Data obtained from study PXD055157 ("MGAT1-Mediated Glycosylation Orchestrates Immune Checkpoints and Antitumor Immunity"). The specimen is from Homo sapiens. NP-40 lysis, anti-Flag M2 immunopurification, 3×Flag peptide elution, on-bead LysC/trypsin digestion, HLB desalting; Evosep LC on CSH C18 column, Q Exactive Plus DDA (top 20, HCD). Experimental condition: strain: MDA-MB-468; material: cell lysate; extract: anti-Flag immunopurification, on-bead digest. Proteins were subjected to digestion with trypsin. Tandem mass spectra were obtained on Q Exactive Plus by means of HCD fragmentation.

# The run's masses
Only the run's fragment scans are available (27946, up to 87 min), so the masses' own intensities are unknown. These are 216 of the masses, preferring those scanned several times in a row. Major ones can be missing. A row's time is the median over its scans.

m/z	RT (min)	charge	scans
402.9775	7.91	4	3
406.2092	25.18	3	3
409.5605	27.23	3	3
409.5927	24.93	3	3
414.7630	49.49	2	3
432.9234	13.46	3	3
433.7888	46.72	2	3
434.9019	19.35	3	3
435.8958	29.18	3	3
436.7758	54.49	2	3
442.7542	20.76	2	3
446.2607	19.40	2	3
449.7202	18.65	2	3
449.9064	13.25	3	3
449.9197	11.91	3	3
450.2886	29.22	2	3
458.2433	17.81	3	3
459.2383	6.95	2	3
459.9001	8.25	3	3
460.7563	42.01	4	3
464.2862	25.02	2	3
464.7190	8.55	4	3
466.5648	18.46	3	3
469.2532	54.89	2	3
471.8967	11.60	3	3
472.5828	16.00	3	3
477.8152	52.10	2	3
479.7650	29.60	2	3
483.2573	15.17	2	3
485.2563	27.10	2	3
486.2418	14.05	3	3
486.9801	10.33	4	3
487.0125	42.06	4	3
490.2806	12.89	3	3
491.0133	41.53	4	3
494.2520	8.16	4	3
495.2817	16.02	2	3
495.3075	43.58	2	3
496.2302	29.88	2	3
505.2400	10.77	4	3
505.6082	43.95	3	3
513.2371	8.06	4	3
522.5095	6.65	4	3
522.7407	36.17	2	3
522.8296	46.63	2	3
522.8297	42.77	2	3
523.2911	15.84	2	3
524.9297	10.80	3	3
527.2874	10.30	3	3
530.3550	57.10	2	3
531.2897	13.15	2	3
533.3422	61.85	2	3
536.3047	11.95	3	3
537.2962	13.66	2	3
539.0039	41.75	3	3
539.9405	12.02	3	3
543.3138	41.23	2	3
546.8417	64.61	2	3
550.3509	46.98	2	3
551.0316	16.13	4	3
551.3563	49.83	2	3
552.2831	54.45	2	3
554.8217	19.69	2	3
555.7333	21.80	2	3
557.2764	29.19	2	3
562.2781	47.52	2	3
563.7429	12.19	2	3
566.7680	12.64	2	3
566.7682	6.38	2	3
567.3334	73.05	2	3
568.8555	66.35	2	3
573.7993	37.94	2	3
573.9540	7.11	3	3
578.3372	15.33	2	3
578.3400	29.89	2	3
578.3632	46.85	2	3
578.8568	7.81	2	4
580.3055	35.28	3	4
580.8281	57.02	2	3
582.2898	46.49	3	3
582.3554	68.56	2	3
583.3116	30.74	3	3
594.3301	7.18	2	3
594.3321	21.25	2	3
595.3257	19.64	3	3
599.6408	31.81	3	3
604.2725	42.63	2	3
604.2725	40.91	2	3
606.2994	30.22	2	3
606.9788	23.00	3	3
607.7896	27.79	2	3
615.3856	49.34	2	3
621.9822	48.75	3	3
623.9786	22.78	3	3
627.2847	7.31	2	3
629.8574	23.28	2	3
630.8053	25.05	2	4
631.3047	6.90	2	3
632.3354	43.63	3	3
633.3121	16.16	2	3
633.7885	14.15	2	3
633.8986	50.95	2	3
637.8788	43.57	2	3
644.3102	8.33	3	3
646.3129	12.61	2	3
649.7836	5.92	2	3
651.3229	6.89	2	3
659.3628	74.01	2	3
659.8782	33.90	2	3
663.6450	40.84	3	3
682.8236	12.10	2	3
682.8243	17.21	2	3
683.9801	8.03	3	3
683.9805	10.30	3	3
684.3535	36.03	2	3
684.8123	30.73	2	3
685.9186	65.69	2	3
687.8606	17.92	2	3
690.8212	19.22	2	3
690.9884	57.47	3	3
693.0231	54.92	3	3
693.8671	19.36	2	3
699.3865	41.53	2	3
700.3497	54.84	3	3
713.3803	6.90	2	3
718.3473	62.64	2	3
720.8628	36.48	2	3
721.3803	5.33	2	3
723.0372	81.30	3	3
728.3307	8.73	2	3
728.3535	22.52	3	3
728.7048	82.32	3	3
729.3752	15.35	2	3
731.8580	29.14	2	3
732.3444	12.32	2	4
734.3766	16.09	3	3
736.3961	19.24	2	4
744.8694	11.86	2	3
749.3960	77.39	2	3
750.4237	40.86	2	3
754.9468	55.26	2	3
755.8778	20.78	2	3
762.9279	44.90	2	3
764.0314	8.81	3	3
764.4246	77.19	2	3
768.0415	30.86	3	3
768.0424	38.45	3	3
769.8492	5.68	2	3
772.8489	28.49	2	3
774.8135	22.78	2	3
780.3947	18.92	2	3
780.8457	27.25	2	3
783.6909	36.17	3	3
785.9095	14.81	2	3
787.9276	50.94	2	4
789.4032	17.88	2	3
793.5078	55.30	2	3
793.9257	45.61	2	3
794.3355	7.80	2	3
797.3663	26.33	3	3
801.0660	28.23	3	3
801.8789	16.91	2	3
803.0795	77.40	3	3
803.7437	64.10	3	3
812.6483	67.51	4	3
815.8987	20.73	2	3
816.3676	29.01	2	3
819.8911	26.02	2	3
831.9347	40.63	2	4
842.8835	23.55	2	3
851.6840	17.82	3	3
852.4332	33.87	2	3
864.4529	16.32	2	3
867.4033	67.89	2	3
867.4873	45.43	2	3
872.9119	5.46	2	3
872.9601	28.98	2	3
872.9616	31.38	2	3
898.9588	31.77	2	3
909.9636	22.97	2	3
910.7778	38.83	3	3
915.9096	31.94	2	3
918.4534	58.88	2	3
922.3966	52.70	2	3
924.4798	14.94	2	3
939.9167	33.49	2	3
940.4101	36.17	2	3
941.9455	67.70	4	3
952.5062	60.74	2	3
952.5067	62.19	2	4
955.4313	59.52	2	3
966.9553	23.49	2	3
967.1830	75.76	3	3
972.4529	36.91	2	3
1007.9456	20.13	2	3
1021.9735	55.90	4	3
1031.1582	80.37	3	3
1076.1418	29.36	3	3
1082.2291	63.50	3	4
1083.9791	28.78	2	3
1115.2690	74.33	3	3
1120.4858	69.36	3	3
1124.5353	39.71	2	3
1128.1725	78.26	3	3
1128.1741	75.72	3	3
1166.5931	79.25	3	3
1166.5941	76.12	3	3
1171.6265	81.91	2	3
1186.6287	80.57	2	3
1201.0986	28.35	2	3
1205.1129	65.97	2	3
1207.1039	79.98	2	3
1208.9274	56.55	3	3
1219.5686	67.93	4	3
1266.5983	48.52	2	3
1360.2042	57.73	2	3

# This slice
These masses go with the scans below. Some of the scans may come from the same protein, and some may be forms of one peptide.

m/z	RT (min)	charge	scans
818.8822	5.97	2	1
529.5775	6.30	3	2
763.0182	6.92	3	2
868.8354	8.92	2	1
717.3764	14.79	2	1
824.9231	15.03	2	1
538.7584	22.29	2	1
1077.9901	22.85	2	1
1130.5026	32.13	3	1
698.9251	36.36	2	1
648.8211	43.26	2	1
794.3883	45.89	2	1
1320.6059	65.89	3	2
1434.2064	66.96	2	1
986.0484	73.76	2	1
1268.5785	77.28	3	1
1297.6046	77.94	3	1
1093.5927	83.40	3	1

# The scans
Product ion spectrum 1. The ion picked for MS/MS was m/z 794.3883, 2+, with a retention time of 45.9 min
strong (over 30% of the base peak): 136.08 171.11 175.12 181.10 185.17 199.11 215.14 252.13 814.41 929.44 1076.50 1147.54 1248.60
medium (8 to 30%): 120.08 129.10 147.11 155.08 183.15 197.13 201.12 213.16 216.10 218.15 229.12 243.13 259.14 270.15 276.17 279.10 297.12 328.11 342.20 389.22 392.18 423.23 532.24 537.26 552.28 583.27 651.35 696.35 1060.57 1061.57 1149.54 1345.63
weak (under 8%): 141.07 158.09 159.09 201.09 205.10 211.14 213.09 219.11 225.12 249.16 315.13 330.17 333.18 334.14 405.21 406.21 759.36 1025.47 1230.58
What it could be:
* ELPTAFDYVEFTR: secure, 99%
Source protein: Spectrin alpha chain, non-erythrocytic 1 (SPTAN1, Q13813)
Marked peaks: imm(Y) (136.08), y6 (814.41), a2 (215.14), y8 (1076.50), int. PT-H2O (181.10), y9 (1147.54), y7 (929.44), int. PT-CO (171.11), int. PT (199.11), y1 (175.12), y10 (1248.60), int. PTA-H2O (252.13), y3 (423.23), int. VE (229.12), int. VE-CO (201.12), imm(F) (120.08), int. PTA (270.15), y5 (651.35), y4 (552.28), y11 (1345.63), int. YVE (392.18), b2 (243.13), y2-NH3 (259.14), int. LP-CO (183.15), int. DY (279.10), y2 (276.17), y3-NH3 (406.21), int. LP (211.14), b2-H2O (225.12), y10-H2O (1230.58), y1-NH3 (158.09), int. AFD (334.14), int. AF (219.11)

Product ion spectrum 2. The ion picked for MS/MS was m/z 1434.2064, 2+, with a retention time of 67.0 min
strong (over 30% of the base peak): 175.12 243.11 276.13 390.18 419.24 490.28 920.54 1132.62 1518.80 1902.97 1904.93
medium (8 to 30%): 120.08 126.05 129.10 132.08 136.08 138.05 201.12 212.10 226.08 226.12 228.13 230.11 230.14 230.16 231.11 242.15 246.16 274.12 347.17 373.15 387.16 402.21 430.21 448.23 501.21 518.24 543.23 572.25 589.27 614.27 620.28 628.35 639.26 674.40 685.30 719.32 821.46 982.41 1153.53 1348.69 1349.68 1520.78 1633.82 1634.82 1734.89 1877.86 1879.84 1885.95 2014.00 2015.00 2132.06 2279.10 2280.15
What it could be:
* NQFQAFTQPATDGLSEPDVFAIAPFR: secure, 99%
Source protein: Uncharacterized protein FLJ45252 (Q6ZSR9)
Marked peaks: y18 (1902.97), y8 (920.54), y14 (1518.80), y10 (1132.62), b2 (243.11), y1 (175.12), b3 (390.18), y4 (490.28), y3 (419.24), int. QF (276.13), imm(F) (120.08), b5 (589.27), int. FQA (347.17), b4 (518.24), y12 (1348.69), b5-NH3 (572.25), b2-NH3 (226.08), y20 (2132.06), int. QP (226.12), y15 M+1 (1634.82), y19-NH3 M+1 (2015.00), y3-NH3 (402.21), y7 (821.46), y18-NH3 (1885.95), int. LS (201.12), y6 (674.40), y15 (1633.82), b3-NH3 (373.15), b4-NH3 (501.21), int. TQ-H2O (212.10), y19-NH3 (2014.00), int. TQ (230.11), b6-NH3 (719.32)

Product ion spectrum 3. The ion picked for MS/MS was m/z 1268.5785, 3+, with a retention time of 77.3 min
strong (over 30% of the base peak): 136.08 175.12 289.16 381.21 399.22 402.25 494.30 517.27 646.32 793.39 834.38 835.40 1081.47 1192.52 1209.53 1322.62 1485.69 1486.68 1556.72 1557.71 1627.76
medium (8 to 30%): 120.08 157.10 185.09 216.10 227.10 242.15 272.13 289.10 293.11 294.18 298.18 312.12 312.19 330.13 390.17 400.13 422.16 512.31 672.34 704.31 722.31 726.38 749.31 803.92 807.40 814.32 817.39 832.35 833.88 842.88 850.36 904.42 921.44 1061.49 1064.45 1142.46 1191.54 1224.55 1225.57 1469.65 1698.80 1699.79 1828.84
What it could be:
* SPLTIC[Carbamidomethyl]YPEYTGSNTYEEAAAYIQC[Carbamidomethyl]QFEDLNR: probable, 90%
Source protein: Guanine nucleotide-binding protein G(i) subunit alpha-3 (GNAI3, P08754)
Marked peaks: y3 (402.25), y9 (1209.53), y11 M+1 (1486.68), y11 (1485.69), y10 (1322.62), y8 (1081.47), imm(Y) (136.08), y1 (175.12), b4-H2O (381.21), y12 (1556.72), y6 (793.39), y4 (517.27), b5-H2O (494.30), b7 (835.40), b4 (399.22), y2 (289.16), y13 (1627.76), y5 (646.32), int. PLT-H2O (294.18), b7-H2O (817.39), y7 (921.44), b2 (185.09), b9 (1061.49), y14 M+1 (1699.79), int. EY (293.11), y7-NH3 (904.42), b5 (512.31), b6 (672.34), b10 M+1 (1225.57), int. YEE (422.16), b10 (1224.55), imm(F) (120.08), b3 (298.18), int. QC[Carbamidomethyl] (289.10), int. PE (227.10), y2-NH3 (272.13), int. EEA (330.13), int. PLT (312.19), y14 (1698.80), y8-NH3 (1064.45), a2 (157.10), int. EEA-H2O (312.12), int. NT (216.10), int. IQ (242.15), int. YPE (390.17)

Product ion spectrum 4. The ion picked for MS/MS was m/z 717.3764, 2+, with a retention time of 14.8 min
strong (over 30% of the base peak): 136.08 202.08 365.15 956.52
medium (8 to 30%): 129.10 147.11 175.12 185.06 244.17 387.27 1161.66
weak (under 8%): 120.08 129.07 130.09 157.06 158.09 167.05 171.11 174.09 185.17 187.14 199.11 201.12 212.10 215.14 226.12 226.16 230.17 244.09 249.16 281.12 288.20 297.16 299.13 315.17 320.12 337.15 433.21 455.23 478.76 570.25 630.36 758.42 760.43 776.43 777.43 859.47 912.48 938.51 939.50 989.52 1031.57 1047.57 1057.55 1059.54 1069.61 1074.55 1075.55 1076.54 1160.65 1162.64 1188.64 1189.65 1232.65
What it could be:
* SNYIPTQQDVLR: secure, 99%
Source protein: Guanine nucleotide-binding protein G(i) subunit alpha-3 (GNAI3, P08754)
Marked peaks: y8 (956.52), b2 (202.08), imm(Y) (136.08), b3 (365.15), y1 (175.12), y3 (387.27), b2-NH3 (185.06), y7 (859.47), y9 (1069.61), int. PTQQD (570.25), y8-H2O (938.51), a3 (337.15), a2 (174.09), y6 (758.42), y5 (630.36), int. QD (244.09), y8^2 (478.76), int. PT-CO (171.11), int. PTQQ (455.23), y1-NH3 (158.09), y2 (288.20), int. PT (199.11), y10 (1232.65)

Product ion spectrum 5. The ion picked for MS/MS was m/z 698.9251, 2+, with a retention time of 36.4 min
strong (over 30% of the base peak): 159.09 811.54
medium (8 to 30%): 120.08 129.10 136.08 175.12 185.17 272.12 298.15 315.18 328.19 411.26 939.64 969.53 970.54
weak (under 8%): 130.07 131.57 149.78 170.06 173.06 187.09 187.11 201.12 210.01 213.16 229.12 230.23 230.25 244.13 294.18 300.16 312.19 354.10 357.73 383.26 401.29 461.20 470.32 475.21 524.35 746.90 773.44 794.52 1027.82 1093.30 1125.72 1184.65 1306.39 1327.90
What it could be:
* DGVWKPTLVILR: probable, 90%
Source protein: Actin-related protein 2/3 complex subunit 1A (ARPC1A, Q92747)
Marked peaks: y7 (811.54), imm(W) (159.09), y8 (939.64), y1 (175.12), int. LV-CO (185.17), b3 (272.12), int. WK (315.18), int. PTLV (411.26), y9 (1125.72), a3 (244.13), int. PTL (312.19), y7-NH3 (794.52), int. PTL-H2O (294.18), y8^2 (470.32), int. LV (213.16), b2 (173.06), y3 (401.29)

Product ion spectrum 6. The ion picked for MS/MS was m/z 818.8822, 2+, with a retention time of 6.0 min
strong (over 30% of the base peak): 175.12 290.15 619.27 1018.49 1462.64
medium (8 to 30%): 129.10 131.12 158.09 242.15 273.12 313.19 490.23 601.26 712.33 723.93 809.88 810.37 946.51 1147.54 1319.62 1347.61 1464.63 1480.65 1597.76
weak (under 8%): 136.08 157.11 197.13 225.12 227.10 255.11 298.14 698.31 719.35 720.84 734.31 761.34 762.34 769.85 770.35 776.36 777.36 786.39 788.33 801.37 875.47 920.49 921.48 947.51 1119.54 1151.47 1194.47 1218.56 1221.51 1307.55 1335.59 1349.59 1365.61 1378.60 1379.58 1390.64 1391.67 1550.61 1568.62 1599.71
What it could be:
* IQALQQQADEAEDR plus a sodium ion in place of a proton (+21.982 Da), site not determined: probable, 90%
Source protein: Tropomyosin alpha-4 chain (TPM4, P67936)
Marked peaks: y1 (175.12), b9 (1018.49), y2 (290.15), b13 (1462.64), y5 (619.27), b12 (1347.61), p-NH3^2 (810.37), b2 (242.15), y4 (490.23), a12 (1319.62), b3 (313.19), b10 (1147.54), p-H2O^2 (809.88), y2-NH3 (273.12), y1-NH3 (158.09), y5-H2O (601.26), a10 (1119.54), b11 (1218.56), y12^2 (698.31), y13^2 (762.34), y1-H2O (157.11), b2-NH3 (225.12), y11-NH3 (1307.55), y10-NH3 (1194.47)

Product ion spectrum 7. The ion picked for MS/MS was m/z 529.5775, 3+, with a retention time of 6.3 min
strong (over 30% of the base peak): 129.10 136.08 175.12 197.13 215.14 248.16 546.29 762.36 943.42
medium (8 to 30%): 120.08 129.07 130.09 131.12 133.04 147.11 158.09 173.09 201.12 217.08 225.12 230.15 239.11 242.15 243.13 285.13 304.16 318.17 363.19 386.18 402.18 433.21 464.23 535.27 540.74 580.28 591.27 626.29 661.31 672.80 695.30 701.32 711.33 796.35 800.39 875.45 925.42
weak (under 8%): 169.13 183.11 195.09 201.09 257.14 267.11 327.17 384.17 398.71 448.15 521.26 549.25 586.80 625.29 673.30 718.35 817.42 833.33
What it could be:
* EIYTHFTC[Carbamidomethyl]ATDTK: secure, 99%
Source protein: Guanine nucleotide-binding protein G(i) subunit alpha-3 (GNAI3, P08754) (or a close relative)
Marked peaks: imm(Y) (136.08), y2 (248.16), a2 (215.14), y1-H2O (129.10), y8 (943.42), int. TH (239.11), y9^2 (540.74), imm(F) (120.08), y1 (147.11), y7 (796.35), y4 (464.23), y5 (535.27), y6 (695.30), y1-NH3 (130.09), int. YTH (402.18), imm(C(cam)) (133.04), int. HF (285.13), y11^2 (672.80), y3 (363.19), int. TD (217.08), y3-H2O^2 (173.09), b2-H2O (225.12), y10^2 (591.27), int. THF (386.18), b5-H2O (626.29), b2 (243.13), y2-H2O (230.15), int. YTH-H2O (384.17), int. HF-CO (257.14), int. C[Carbamidomethyl]ATD (448.15), int. YTHF (549.25)

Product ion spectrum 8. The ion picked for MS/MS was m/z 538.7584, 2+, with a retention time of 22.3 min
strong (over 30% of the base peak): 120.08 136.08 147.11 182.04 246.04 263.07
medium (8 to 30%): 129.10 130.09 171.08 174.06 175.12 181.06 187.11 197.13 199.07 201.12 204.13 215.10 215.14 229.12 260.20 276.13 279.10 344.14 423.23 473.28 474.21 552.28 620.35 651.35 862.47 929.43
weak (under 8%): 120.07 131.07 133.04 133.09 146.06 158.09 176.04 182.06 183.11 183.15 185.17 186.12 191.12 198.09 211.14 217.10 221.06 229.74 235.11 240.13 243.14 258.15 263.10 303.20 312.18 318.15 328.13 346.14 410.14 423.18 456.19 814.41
Compared with scan 1, the neutral mass is about 511.26 Da lighter. The peaks in common include that scan's y1, y3, y4, y5, y6 and y7.
What it could be:
* FDYVEFTR: probable, 90%
Source protein: Spectrin alpha chain, non-erythrocytic 1 (SPTAN1, Q13813)
Marked peaks: imm(F) (120.08), imm(Y) (136.08), y1 (175.12), y4 (552.28), y5 (651.35), y3 (423.23), y7 (929.43), a2 (235.11), y1-NH3 (158.09), b2 (263.10), y6 (814.41)

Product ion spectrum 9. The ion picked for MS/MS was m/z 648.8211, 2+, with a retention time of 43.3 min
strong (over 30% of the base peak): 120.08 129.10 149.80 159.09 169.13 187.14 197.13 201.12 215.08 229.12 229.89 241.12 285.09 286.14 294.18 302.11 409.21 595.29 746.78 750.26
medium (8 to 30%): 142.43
What it could be:
* IDGAMTIWDFK: secure, 99%
Source protein: Actin-related protein 2/3 complex subunit 1A (ARPC1A, Q92747)
Marked peaks: y2 (294.18), a2 (201.12), y4 (595.29), b2 (229.12), y1-H2O (129.10), b3 (286.14), imm(F) (120.08), y3 (409.21), imm(W) (159.09), int. WD (302.11)

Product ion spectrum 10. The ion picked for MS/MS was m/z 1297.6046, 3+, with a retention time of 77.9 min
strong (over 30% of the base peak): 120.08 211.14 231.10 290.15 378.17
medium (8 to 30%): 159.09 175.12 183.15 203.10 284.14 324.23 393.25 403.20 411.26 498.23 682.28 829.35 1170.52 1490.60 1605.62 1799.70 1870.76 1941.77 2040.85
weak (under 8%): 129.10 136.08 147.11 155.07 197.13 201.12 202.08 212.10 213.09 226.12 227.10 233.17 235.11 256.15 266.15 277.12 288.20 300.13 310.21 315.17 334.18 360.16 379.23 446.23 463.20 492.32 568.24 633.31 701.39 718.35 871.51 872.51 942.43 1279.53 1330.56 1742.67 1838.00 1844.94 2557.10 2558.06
What it could be:
* TEFLPLLSVSFVSEN[Deamidated]SVVAAGHDC[Carbamidomethyl]C[Carbamidomethyl]PMLFNYDDR: favoured, 70%
* TEFLPLLSVSFVSENSVVAAGHDC[Carbamidomethyl]C[Carbamidomethyl]PMLFNYDDR via the M+1 peak: outside chance, 20%
Deamidation and a 13C precursor both add about 1 Da.
Source protein: Actin-related protein 2/3 complex subunit 1A (ARPC1A, Q92747)
Marked peaks (top candidate): b2 (231.10), b3 (378.17), int. LP (211.14), imm(F) (120.08), y2 (290.15), int. LP-CO (183.15), a2 (203.10), y1 (175.12), y16 (1941.77), y11 (1490.60), y9 (1170.52), y14 (1799.70), int. LPL (324.23), y6 (829.35), y15 (1870.76), y5 (682.28), y17 (2040.85), int. PLLS (411.26), y12 (1605.62), y13 (1742.67), y7 (942.43), int. VSF (334.18), int. SF (235.11), imm(Y) (136.08), y4 (568.24), b2-H2O (213.09), b3-H2O (360.16), y7-NH3^2 (463.20), int. LS (201.12), b6 (701.39), y22 (2558.06), y22^2 (1279.53), int. EF (277.12), y10 (1330.56)

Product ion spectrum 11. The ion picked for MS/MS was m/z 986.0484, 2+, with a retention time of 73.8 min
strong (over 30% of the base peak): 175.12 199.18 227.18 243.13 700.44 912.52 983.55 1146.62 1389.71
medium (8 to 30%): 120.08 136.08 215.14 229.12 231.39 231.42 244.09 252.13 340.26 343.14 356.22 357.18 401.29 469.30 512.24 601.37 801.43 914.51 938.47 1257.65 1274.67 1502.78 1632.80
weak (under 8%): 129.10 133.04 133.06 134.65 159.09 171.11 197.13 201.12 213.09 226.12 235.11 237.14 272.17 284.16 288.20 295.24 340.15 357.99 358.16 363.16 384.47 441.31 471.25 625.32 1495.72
What it could be:
* LLLELDQYAPDVAELIR: secure, 99%
Source protein: GPI-anchor transamidase component PIGU (PIGU, Q9H490)
Marked peaks: y8 (912.52), b2 (227.18), y9 (983.55), int. LE (243.13), a2 (199.18), y6 (700.44), y12 (1389.71), y10 (1146.62), y1 (175.12), int. LLE (356.22), y11 (1274.67), b4 (469.30), y13 (1502.78), y11-NH3 (1257.65), int. LE-CO (215.14), y3 (401.29), int. DQ (244.09), b3 (340.26), imm(Y) (136.08), y5 (601.37), int. LD (229.12), int. PDVAE (512.24), int. LDQ (357.18), int. ELD-H2O (340.15), int. PD (213.09), int. LD-CO (201.12), int. PDVAEL (625.32), y2 (288.20), int. ELD (358.16), int. YA (235.11), int. LELD (471.25), int. QYA (363.16), int. VA (171.11)

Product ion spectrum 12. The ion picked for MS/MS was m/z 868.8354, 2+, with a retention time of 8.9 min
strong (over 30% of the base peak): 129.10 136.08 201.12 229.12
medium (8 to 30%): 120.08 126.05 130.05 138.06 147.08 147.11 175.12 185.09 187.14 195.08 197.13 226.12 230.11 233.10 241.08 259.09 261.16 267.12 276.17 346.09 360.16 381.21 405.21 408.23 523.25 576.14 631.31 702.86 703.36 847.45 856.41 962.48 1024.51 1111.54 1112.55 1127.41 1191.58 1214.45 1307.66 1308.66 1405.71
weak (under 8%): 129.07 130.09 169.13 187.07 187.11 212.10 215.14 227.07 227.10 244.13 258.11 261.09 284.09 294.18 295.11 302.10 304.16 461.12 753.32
What it could be:
* VEMYSGSDDDDDFNK: secure, 99%
Source protein: Eukaryotic translation initiation factor 5B (EIF5B, O60841)
Marked peaks: b2 (229.12), a2 (201.12), imm(Y) (136.08), y1-H2O (129.10), y1 (147.11), y2 (261.16), y11 (1214.45), y3 (408.23), y10 (1127.41), y4 (523.25), imm(F) (120.08), b3 (360.16), int. DDD (346.09), int. DDDD (461.12), y2-NH3 (244.13), y1-NH3 (130.09)

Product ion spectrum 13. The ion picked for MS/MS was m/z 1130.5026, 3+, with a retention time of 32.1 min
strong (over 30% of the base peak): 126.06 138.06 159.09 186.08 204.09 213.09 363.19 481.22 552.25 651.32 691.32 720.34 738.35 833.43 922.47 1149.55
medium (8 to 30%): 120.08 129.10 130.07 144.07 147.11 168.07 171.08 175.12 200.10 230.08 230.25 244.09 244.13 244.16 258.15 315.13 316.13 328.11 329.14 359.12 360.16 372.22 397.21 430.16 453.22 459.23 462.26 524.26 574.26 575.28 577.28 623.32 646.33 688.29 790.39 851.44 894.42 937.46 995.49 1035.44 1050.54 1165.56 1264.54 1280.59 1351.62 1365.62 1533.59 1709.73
What it could be:
* [Carbamidomethyl]-ASAGHAVSIAQDDAGADDWETDPDFVNDVSEK: uncertain, 55%
* ASAGH[Carbamidomethyl]AVSIAQDDAGADDWETDPDFVNDVSEK: outside chance, 15%
* other: outside chance, 30%
Same sequence; the site is what is uncertain.
Source protein: Src substrate cortactin (CTTN, Q14247), if the peptide is right
Marked peaks (top candidate): b6 (552.25), y10 (1149.55), b7 (651.32), imm(W) (159.09), b5 (481.22), b9-H2O (833.43), y6 (691.32), b8-H2O (720.34), y3 (363.19), b8 (738.35), int. DP (213.09), b10 (922.47), int. QDD (359.12), b9 (851.44), y1 (147.11), int. AQDD (430.16), y8 (937.46), y4 (462.26), int. PDFVND (688.29), y7 (790.39), b13 (1280.59), a5 (453.22), int. PDF (360.16), imm(F) (120.08), y5 (577.28), y1-H2O (129.10), y12 (1365.62), b11 (1050.54), int. AQ (200.10), int. AQD (315.13), int. VND (329.14), a6 (524.26), b12 (1165.56), int. QD (244.09), int. ND (230.08), b14 (1351.62), y2-H2O (258.15), int. DPD (328.11), int. WE (316.13), y10^2 (575.28), int. PDFV (459.23), b18 (1709.73)

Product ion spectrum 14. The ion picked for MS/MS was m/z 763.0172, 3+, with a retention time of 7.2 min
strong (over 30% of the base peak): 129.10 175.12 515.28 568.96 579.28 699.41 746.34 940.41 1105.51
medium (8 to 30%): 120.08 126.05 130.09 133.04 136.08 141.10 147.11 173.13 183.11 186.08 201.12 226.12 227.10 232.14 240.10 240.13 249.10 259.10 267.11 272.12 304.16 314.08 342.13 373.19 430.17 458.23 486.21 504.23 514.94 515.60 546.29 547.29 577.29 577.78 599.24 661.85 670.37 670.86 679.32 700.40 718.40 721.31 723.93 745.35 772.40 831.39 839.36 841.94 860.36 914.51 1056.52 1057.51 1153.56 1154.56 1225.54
What it could be:
* NFHSMQNLC[Carbamidomethyl]PPQTNGTPEGR via the M+2 peak: probable, 85%
* other: outside chance, 15%
Source protein: Leucine zipper putative tumor suppressor 3 (LZTS3, O60299)
Marked peaks: y1 (175.12), y11^2 M+1 (577.78), y11 M+1 (1154.56), y11 (1153.56), imm(F) (120.08), y10 M+1 (1057.51), y11^2 (577.29), imm(C(cam)) (133.04), y10 (1056.52), y8 (831.39), b7^2 (430.17), y2 (232.14), y4 (458.23), b4 (486.21), b5-H2O (599.24)

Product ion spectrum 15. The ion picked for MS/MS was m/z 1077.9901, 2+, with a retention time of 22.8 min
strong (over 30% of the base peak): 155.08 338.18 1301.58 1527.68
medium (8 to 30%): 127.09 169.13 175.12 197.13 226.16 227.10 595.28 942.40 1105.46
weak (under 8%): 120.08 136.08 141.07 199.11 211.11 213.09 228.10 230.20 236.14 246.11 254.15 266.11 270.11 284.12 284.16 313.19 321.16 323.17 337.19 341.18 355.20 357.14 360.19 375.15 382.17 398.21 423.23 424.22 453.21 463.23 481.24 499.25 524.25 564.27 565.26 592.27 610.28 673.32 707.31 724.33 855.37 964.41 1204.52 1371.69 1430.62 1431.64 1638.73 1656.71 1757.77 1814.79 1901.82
What it could be:
* GPVSGTEPEPVYSMEAADYR: secure, 99%
Source protein: Src substrate cortactin (CTTN, Q14247)
Marked peaks: y2 (338.18), y13 (1527.68), y11 (1301.58), b2 (155.08), int. PV-CO (169.13), a2 (127.09), y9 (1105.46), y5 (595.28), y8 (942.40), int. EP (227.10), y1 (175.12), a3 (226.16), int. PV (197.13), b3 (254.15), y14 (1656.71), int. SGT-H2O (228.10), b4 (341.18), int. EP-CO (199.11), y16 (1814.79), b3-H2O (236.14), b7-H2O (610.28), y15 (1757.77), y17 (1901.82), imm(Y) (136.08), int. PVYSME (707.31), int. PVS (284.16), int. PVY (360.19), y6 (724.33), int. SGT (246.11), b6-H2O (481.24), y10 (1204.52), y7 (855.37), y2-NH3 (321.16), y12 (1430.62), b5 (398.21), int. PEPVYS (673.32), int. PEPV (423.23), int. SGTE (375.15), y4 (524.25), b4-H2O (323.17), a4 (313.19), b6 (499.25), b14 (1431.64), y3 (453.21)

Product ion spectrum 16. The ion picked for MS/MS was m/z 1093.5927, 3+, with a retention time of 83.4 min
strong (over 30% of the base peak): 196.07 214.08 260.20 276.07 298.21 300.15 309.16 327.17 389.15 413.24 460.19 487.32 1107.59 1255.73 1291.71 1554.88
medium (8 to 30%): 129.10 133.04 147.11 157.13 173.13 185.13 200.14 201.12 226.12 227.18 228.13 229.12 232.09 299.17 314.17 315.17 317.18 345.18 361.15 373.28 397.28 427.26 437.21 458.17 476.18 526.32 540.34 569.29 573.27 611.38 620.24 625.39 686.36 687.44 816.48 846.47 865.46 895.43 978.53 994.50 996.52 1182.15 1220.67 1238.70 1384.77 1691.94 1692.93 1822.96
What it could be:
* GSSLC[Carbamidomethyl]DIAILVVDIMHGLEPQTIESINLLK: probable, 90%
Source protein: Eukaryotic translation initiation factor 5B (EIF5B, O60841)
Marked peaks: b3-H2O (214.08), y11 (1255.73), int. LC[Carbamidomethyl]D (389.15), b4-H2O (327.17), int. IAI (298.21), y14 (1554.88), int. C[Carbamidomethyl]DIA (460.19), y4 (487.32), int. DIA (300.15), y2 (260.20), int. DIAI (413.24), y7 (816.48), b3 (232.09), y15 (1691.94), y1 (147.11), y6 (687.44), int. PQTIE (569.29), imm(C(cam)) (133.04), int. HGLE (437.21), int. SLC[Carbamidomethyl] (361.15), a4 (317.18), int. LVVD (427.26), int. AILV (397.28), y3 (373.28), y11-NH3 (1238.70), int. VVD (314.17), b4 (345.18), int. SLC[Carbamidomethyl]D (476.18), y16 (1822.96), y1-H2O (129.10), y12 (1384.77), int. SIN (315.17), y15^2 (846.47), b6 (620.24)

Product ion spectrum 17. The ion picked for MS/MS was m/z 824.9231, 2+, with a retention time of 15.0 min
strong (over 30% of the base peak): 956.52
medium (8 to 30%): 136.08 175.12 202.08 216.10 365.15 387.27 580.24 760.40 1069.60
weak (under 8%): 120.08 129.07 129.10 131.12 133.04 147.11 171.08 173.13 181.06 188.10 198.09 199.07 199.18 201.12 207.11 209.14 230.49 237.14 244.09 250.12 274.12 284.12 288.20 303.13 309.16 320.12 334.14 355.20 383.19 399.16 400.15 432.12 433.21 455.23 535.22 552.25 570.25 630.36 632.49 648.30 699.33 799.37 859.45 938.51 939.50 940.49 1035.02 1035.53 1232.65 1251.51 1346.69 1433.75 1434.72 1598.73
Compared with scan 4, this peptide measures about 215.09 Da heavier. Shared peaks include scan 4's y1, y2, y3, y5, y8 and y9. Shifted by that mass: that scan's b3 to 580.24 (b5 here).
What it could be:
* SQSNYIPTQQDVLR: secure, 99%
Source protein: Guanine nucleotide-binding protein G(i) subunit alpha-3 (GNAI3, P08754)
Marked peaks: y8 (956.52), b2 (216.10), y1 (175.12), y9 (1069.60), int. SN (202.08), y3 (387.27), imm(Y) (136.08), b5 (580.24), int. SNY (365.15), y2 (288.20), b2-NH3 (199.07), y12 (1433.75), b4-H2O (399.16), b4-NH3 (400.15), y8-H2O (938.51), a5 (552.25), int. PTQQD (570.25), b3 (303.13), int. PTQQ (455.23), b2-H2O (198.09), y5 (630.36), int. QD (244.09), a2 (188.10)

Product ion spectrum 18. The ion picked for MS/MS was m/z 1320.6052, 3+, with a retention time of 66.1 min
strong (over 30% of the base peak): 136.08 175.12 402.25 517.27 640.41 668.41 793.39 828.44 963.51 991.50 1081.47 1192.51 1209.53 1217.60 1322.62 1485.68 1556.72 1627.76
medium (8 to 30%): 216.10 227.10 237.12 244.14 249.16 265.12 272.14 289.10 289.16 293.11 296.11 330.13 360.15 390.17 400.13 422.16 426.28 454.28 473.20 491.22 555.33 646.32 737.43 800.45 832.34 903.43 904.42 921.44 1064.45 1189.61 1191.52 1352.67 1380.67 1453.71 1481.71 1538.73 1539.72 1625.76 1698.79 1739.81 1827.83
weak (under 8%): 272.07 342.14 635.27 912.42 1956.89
Against scan 3, this peptide measures about 156.08 Da heavier. Recurring here: that scan's y7, y8, y9, y10, y11, y12, y13 and y14. Moved by the same mass: scan 3's b7 to 991.50 (b8 here), b9 to 1217.60 (b10 here), b10 to 1380.67 (b11 here).
What it could be:
* RSPLTIC[Carbamidomethyl]YPEYTGSNTYEEAAAYIQC[Carbamidomethyl]QFEDLNR: secure, 99%
Source protein: Guanine nucleotide-binding protein G(i) subunit alpha-3 (GNAI3, P08754)
Marked peaks: y3 (402.25), b8 (991.50), a8 (963.51), y9 (1209.53), y10 (1322.62), y11 (1485.68), y8 (1081.47), imm(Y) (136.08), y12 (1556.72), y4 (517.27), b6 (668.41), b10 (1217.60), b7 (828.44), y6 (793.39), y1 (175.12), y13 (1627.76), y9-NH3 (1192.51), a6 (640.41), y2 (289.16), y7 (921.44), y5 (646.32), int. PE (227.10), b5 (555.33), b4 (454.28), int. YPE (390.17), b11 (1380.67), b2 (244.14), b12 (1481.71), y14 (1698.79), int. QC[Carbamidomethyl] (289.10), y2-NH3 (272.14), int. YT (265.12), y7-NH3 (904.42), b13 M+1 (1539.72), a4 (426.28), a10 (1189.61), a7 (800.45), y9-H2O (1191.52), int. EY (293.11), b13 (1538.73), a12 (1453.71), a11 (1352.67), int. TGSN (360.15), int. PEYT (491.22), b15 (1739.81), y15 (1827.83), y8-NH3 (1064.45), y7-H2O (903.43), int. NT (216.10), int. YT-CO (237.12), b14 (1625.76), int. YEE (422.16), int. EEA (330.13), b16-NH3^2 (912.42), y16 (1956.89), int. PEYTGS (635.27)

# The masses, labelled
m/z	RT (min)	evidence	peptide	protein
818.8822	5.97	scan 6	IQALQQQADEAEDR and a sodium ion in place of a proton (+21.982 Da), position not fixed by the fragments	TPM4
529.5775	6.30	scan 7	EIYTHFTC[Carbamidomethyl]ATDTK	GNAI3 (or a close relative)
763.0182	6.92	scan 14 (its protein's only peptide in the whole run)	NFHSMQNLC[Carbamidomethyl]PPQTNGTPEGR via the M+2 peak	LZTS3 (rests on one peptide)
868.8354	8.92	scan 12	VEMYSGSDDDDDFNK	EIF5B
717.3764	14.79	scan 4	SNYIPTQQDVLR	GNAI3
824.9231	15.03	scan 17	SQSNYIPTQQDVLR	GNAI3
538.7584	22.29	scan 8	FDYVEFTR	SPTAN1
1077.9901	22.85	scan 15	GPVSGTEPEPVYSMEAADYR	CTTN
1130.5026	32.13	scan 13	[Carbamidomethyl]-ASAGHAVSIAQDDAGADDWETDPDFVNDVSEK (uncertain)	CTTN, if the peptide is right
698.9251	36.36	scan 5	DGVWKPTLVILR	ARPC1A
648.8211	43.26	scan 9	IDGAMTIWDFK	ARPC1A
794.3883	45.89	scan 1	ELPTAFDYVEFTR	SPTAN1
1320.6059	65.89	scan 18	RSPLTIC[Carbamidomethyl]YPEYTGSNTYEEAAAYIQC[Carbamidomethyl]QFEDLNR	GNAI3
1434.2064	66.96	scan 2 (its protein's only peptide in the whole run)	NQFQAFTQPATDGLSEPDVFAIAPFR	Uncharacterized protein FLJ45252 (Q6ZSR9) (rests on one peptide)
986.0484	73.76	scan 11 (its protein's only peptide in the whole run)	LLLELDQYAPDVAELIR	PIGU (rests on one peptide)
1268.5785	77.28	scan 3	SPLTIC[Carbamidomethyl]YPEYTGSNTYEEAAAYIQC[Carbamidomethyl]QFEDLNR	GNAI3
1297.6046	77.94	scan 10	TEFLPLLSVSFVSEN[Deamidated]SVVAAGHDC[Carbamidomethyl]C[Carbamidomethyl]PMLFNYDDR (uncertain)	ARPC1A
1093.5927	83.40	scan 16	GSSLC[Carbamidomethyl]DIAILVVDIMHGLEPQTIESINLLK	EIF5B

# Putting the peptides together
- Scans 1 and 8: 2 peptides of Spectrin alpha chain, non-erythrocytic 1 (SPTAN1, Q13813). These scans cover residues 2455-2467 of its 2472 residues.
- Scans 3, 4, 7, 17 and 18: 5 peptides of Guanine nucleotide-binding protein G(i) subunit alpha-3 (GNAI3, P08754). These scans cover residues 163-176, 280-312 and 318-330 of its 354 residues. 1 of the peptides could also come from a close relative.
- Scans 5, 9 and 10: 3 peptides of Actin-related protein 2/3 complex subunit 1A (ARPC1A, Q92747). These scans cover residues 83-94, 244-277 and 348-358 of its 370 residues.
- Scans 12 and 16: 2 peptides of Eukaryotic translation initiation factor 5B (EIF5B, O60841). These scans cover residues 131-145 and 716-745 of its 1220 residues.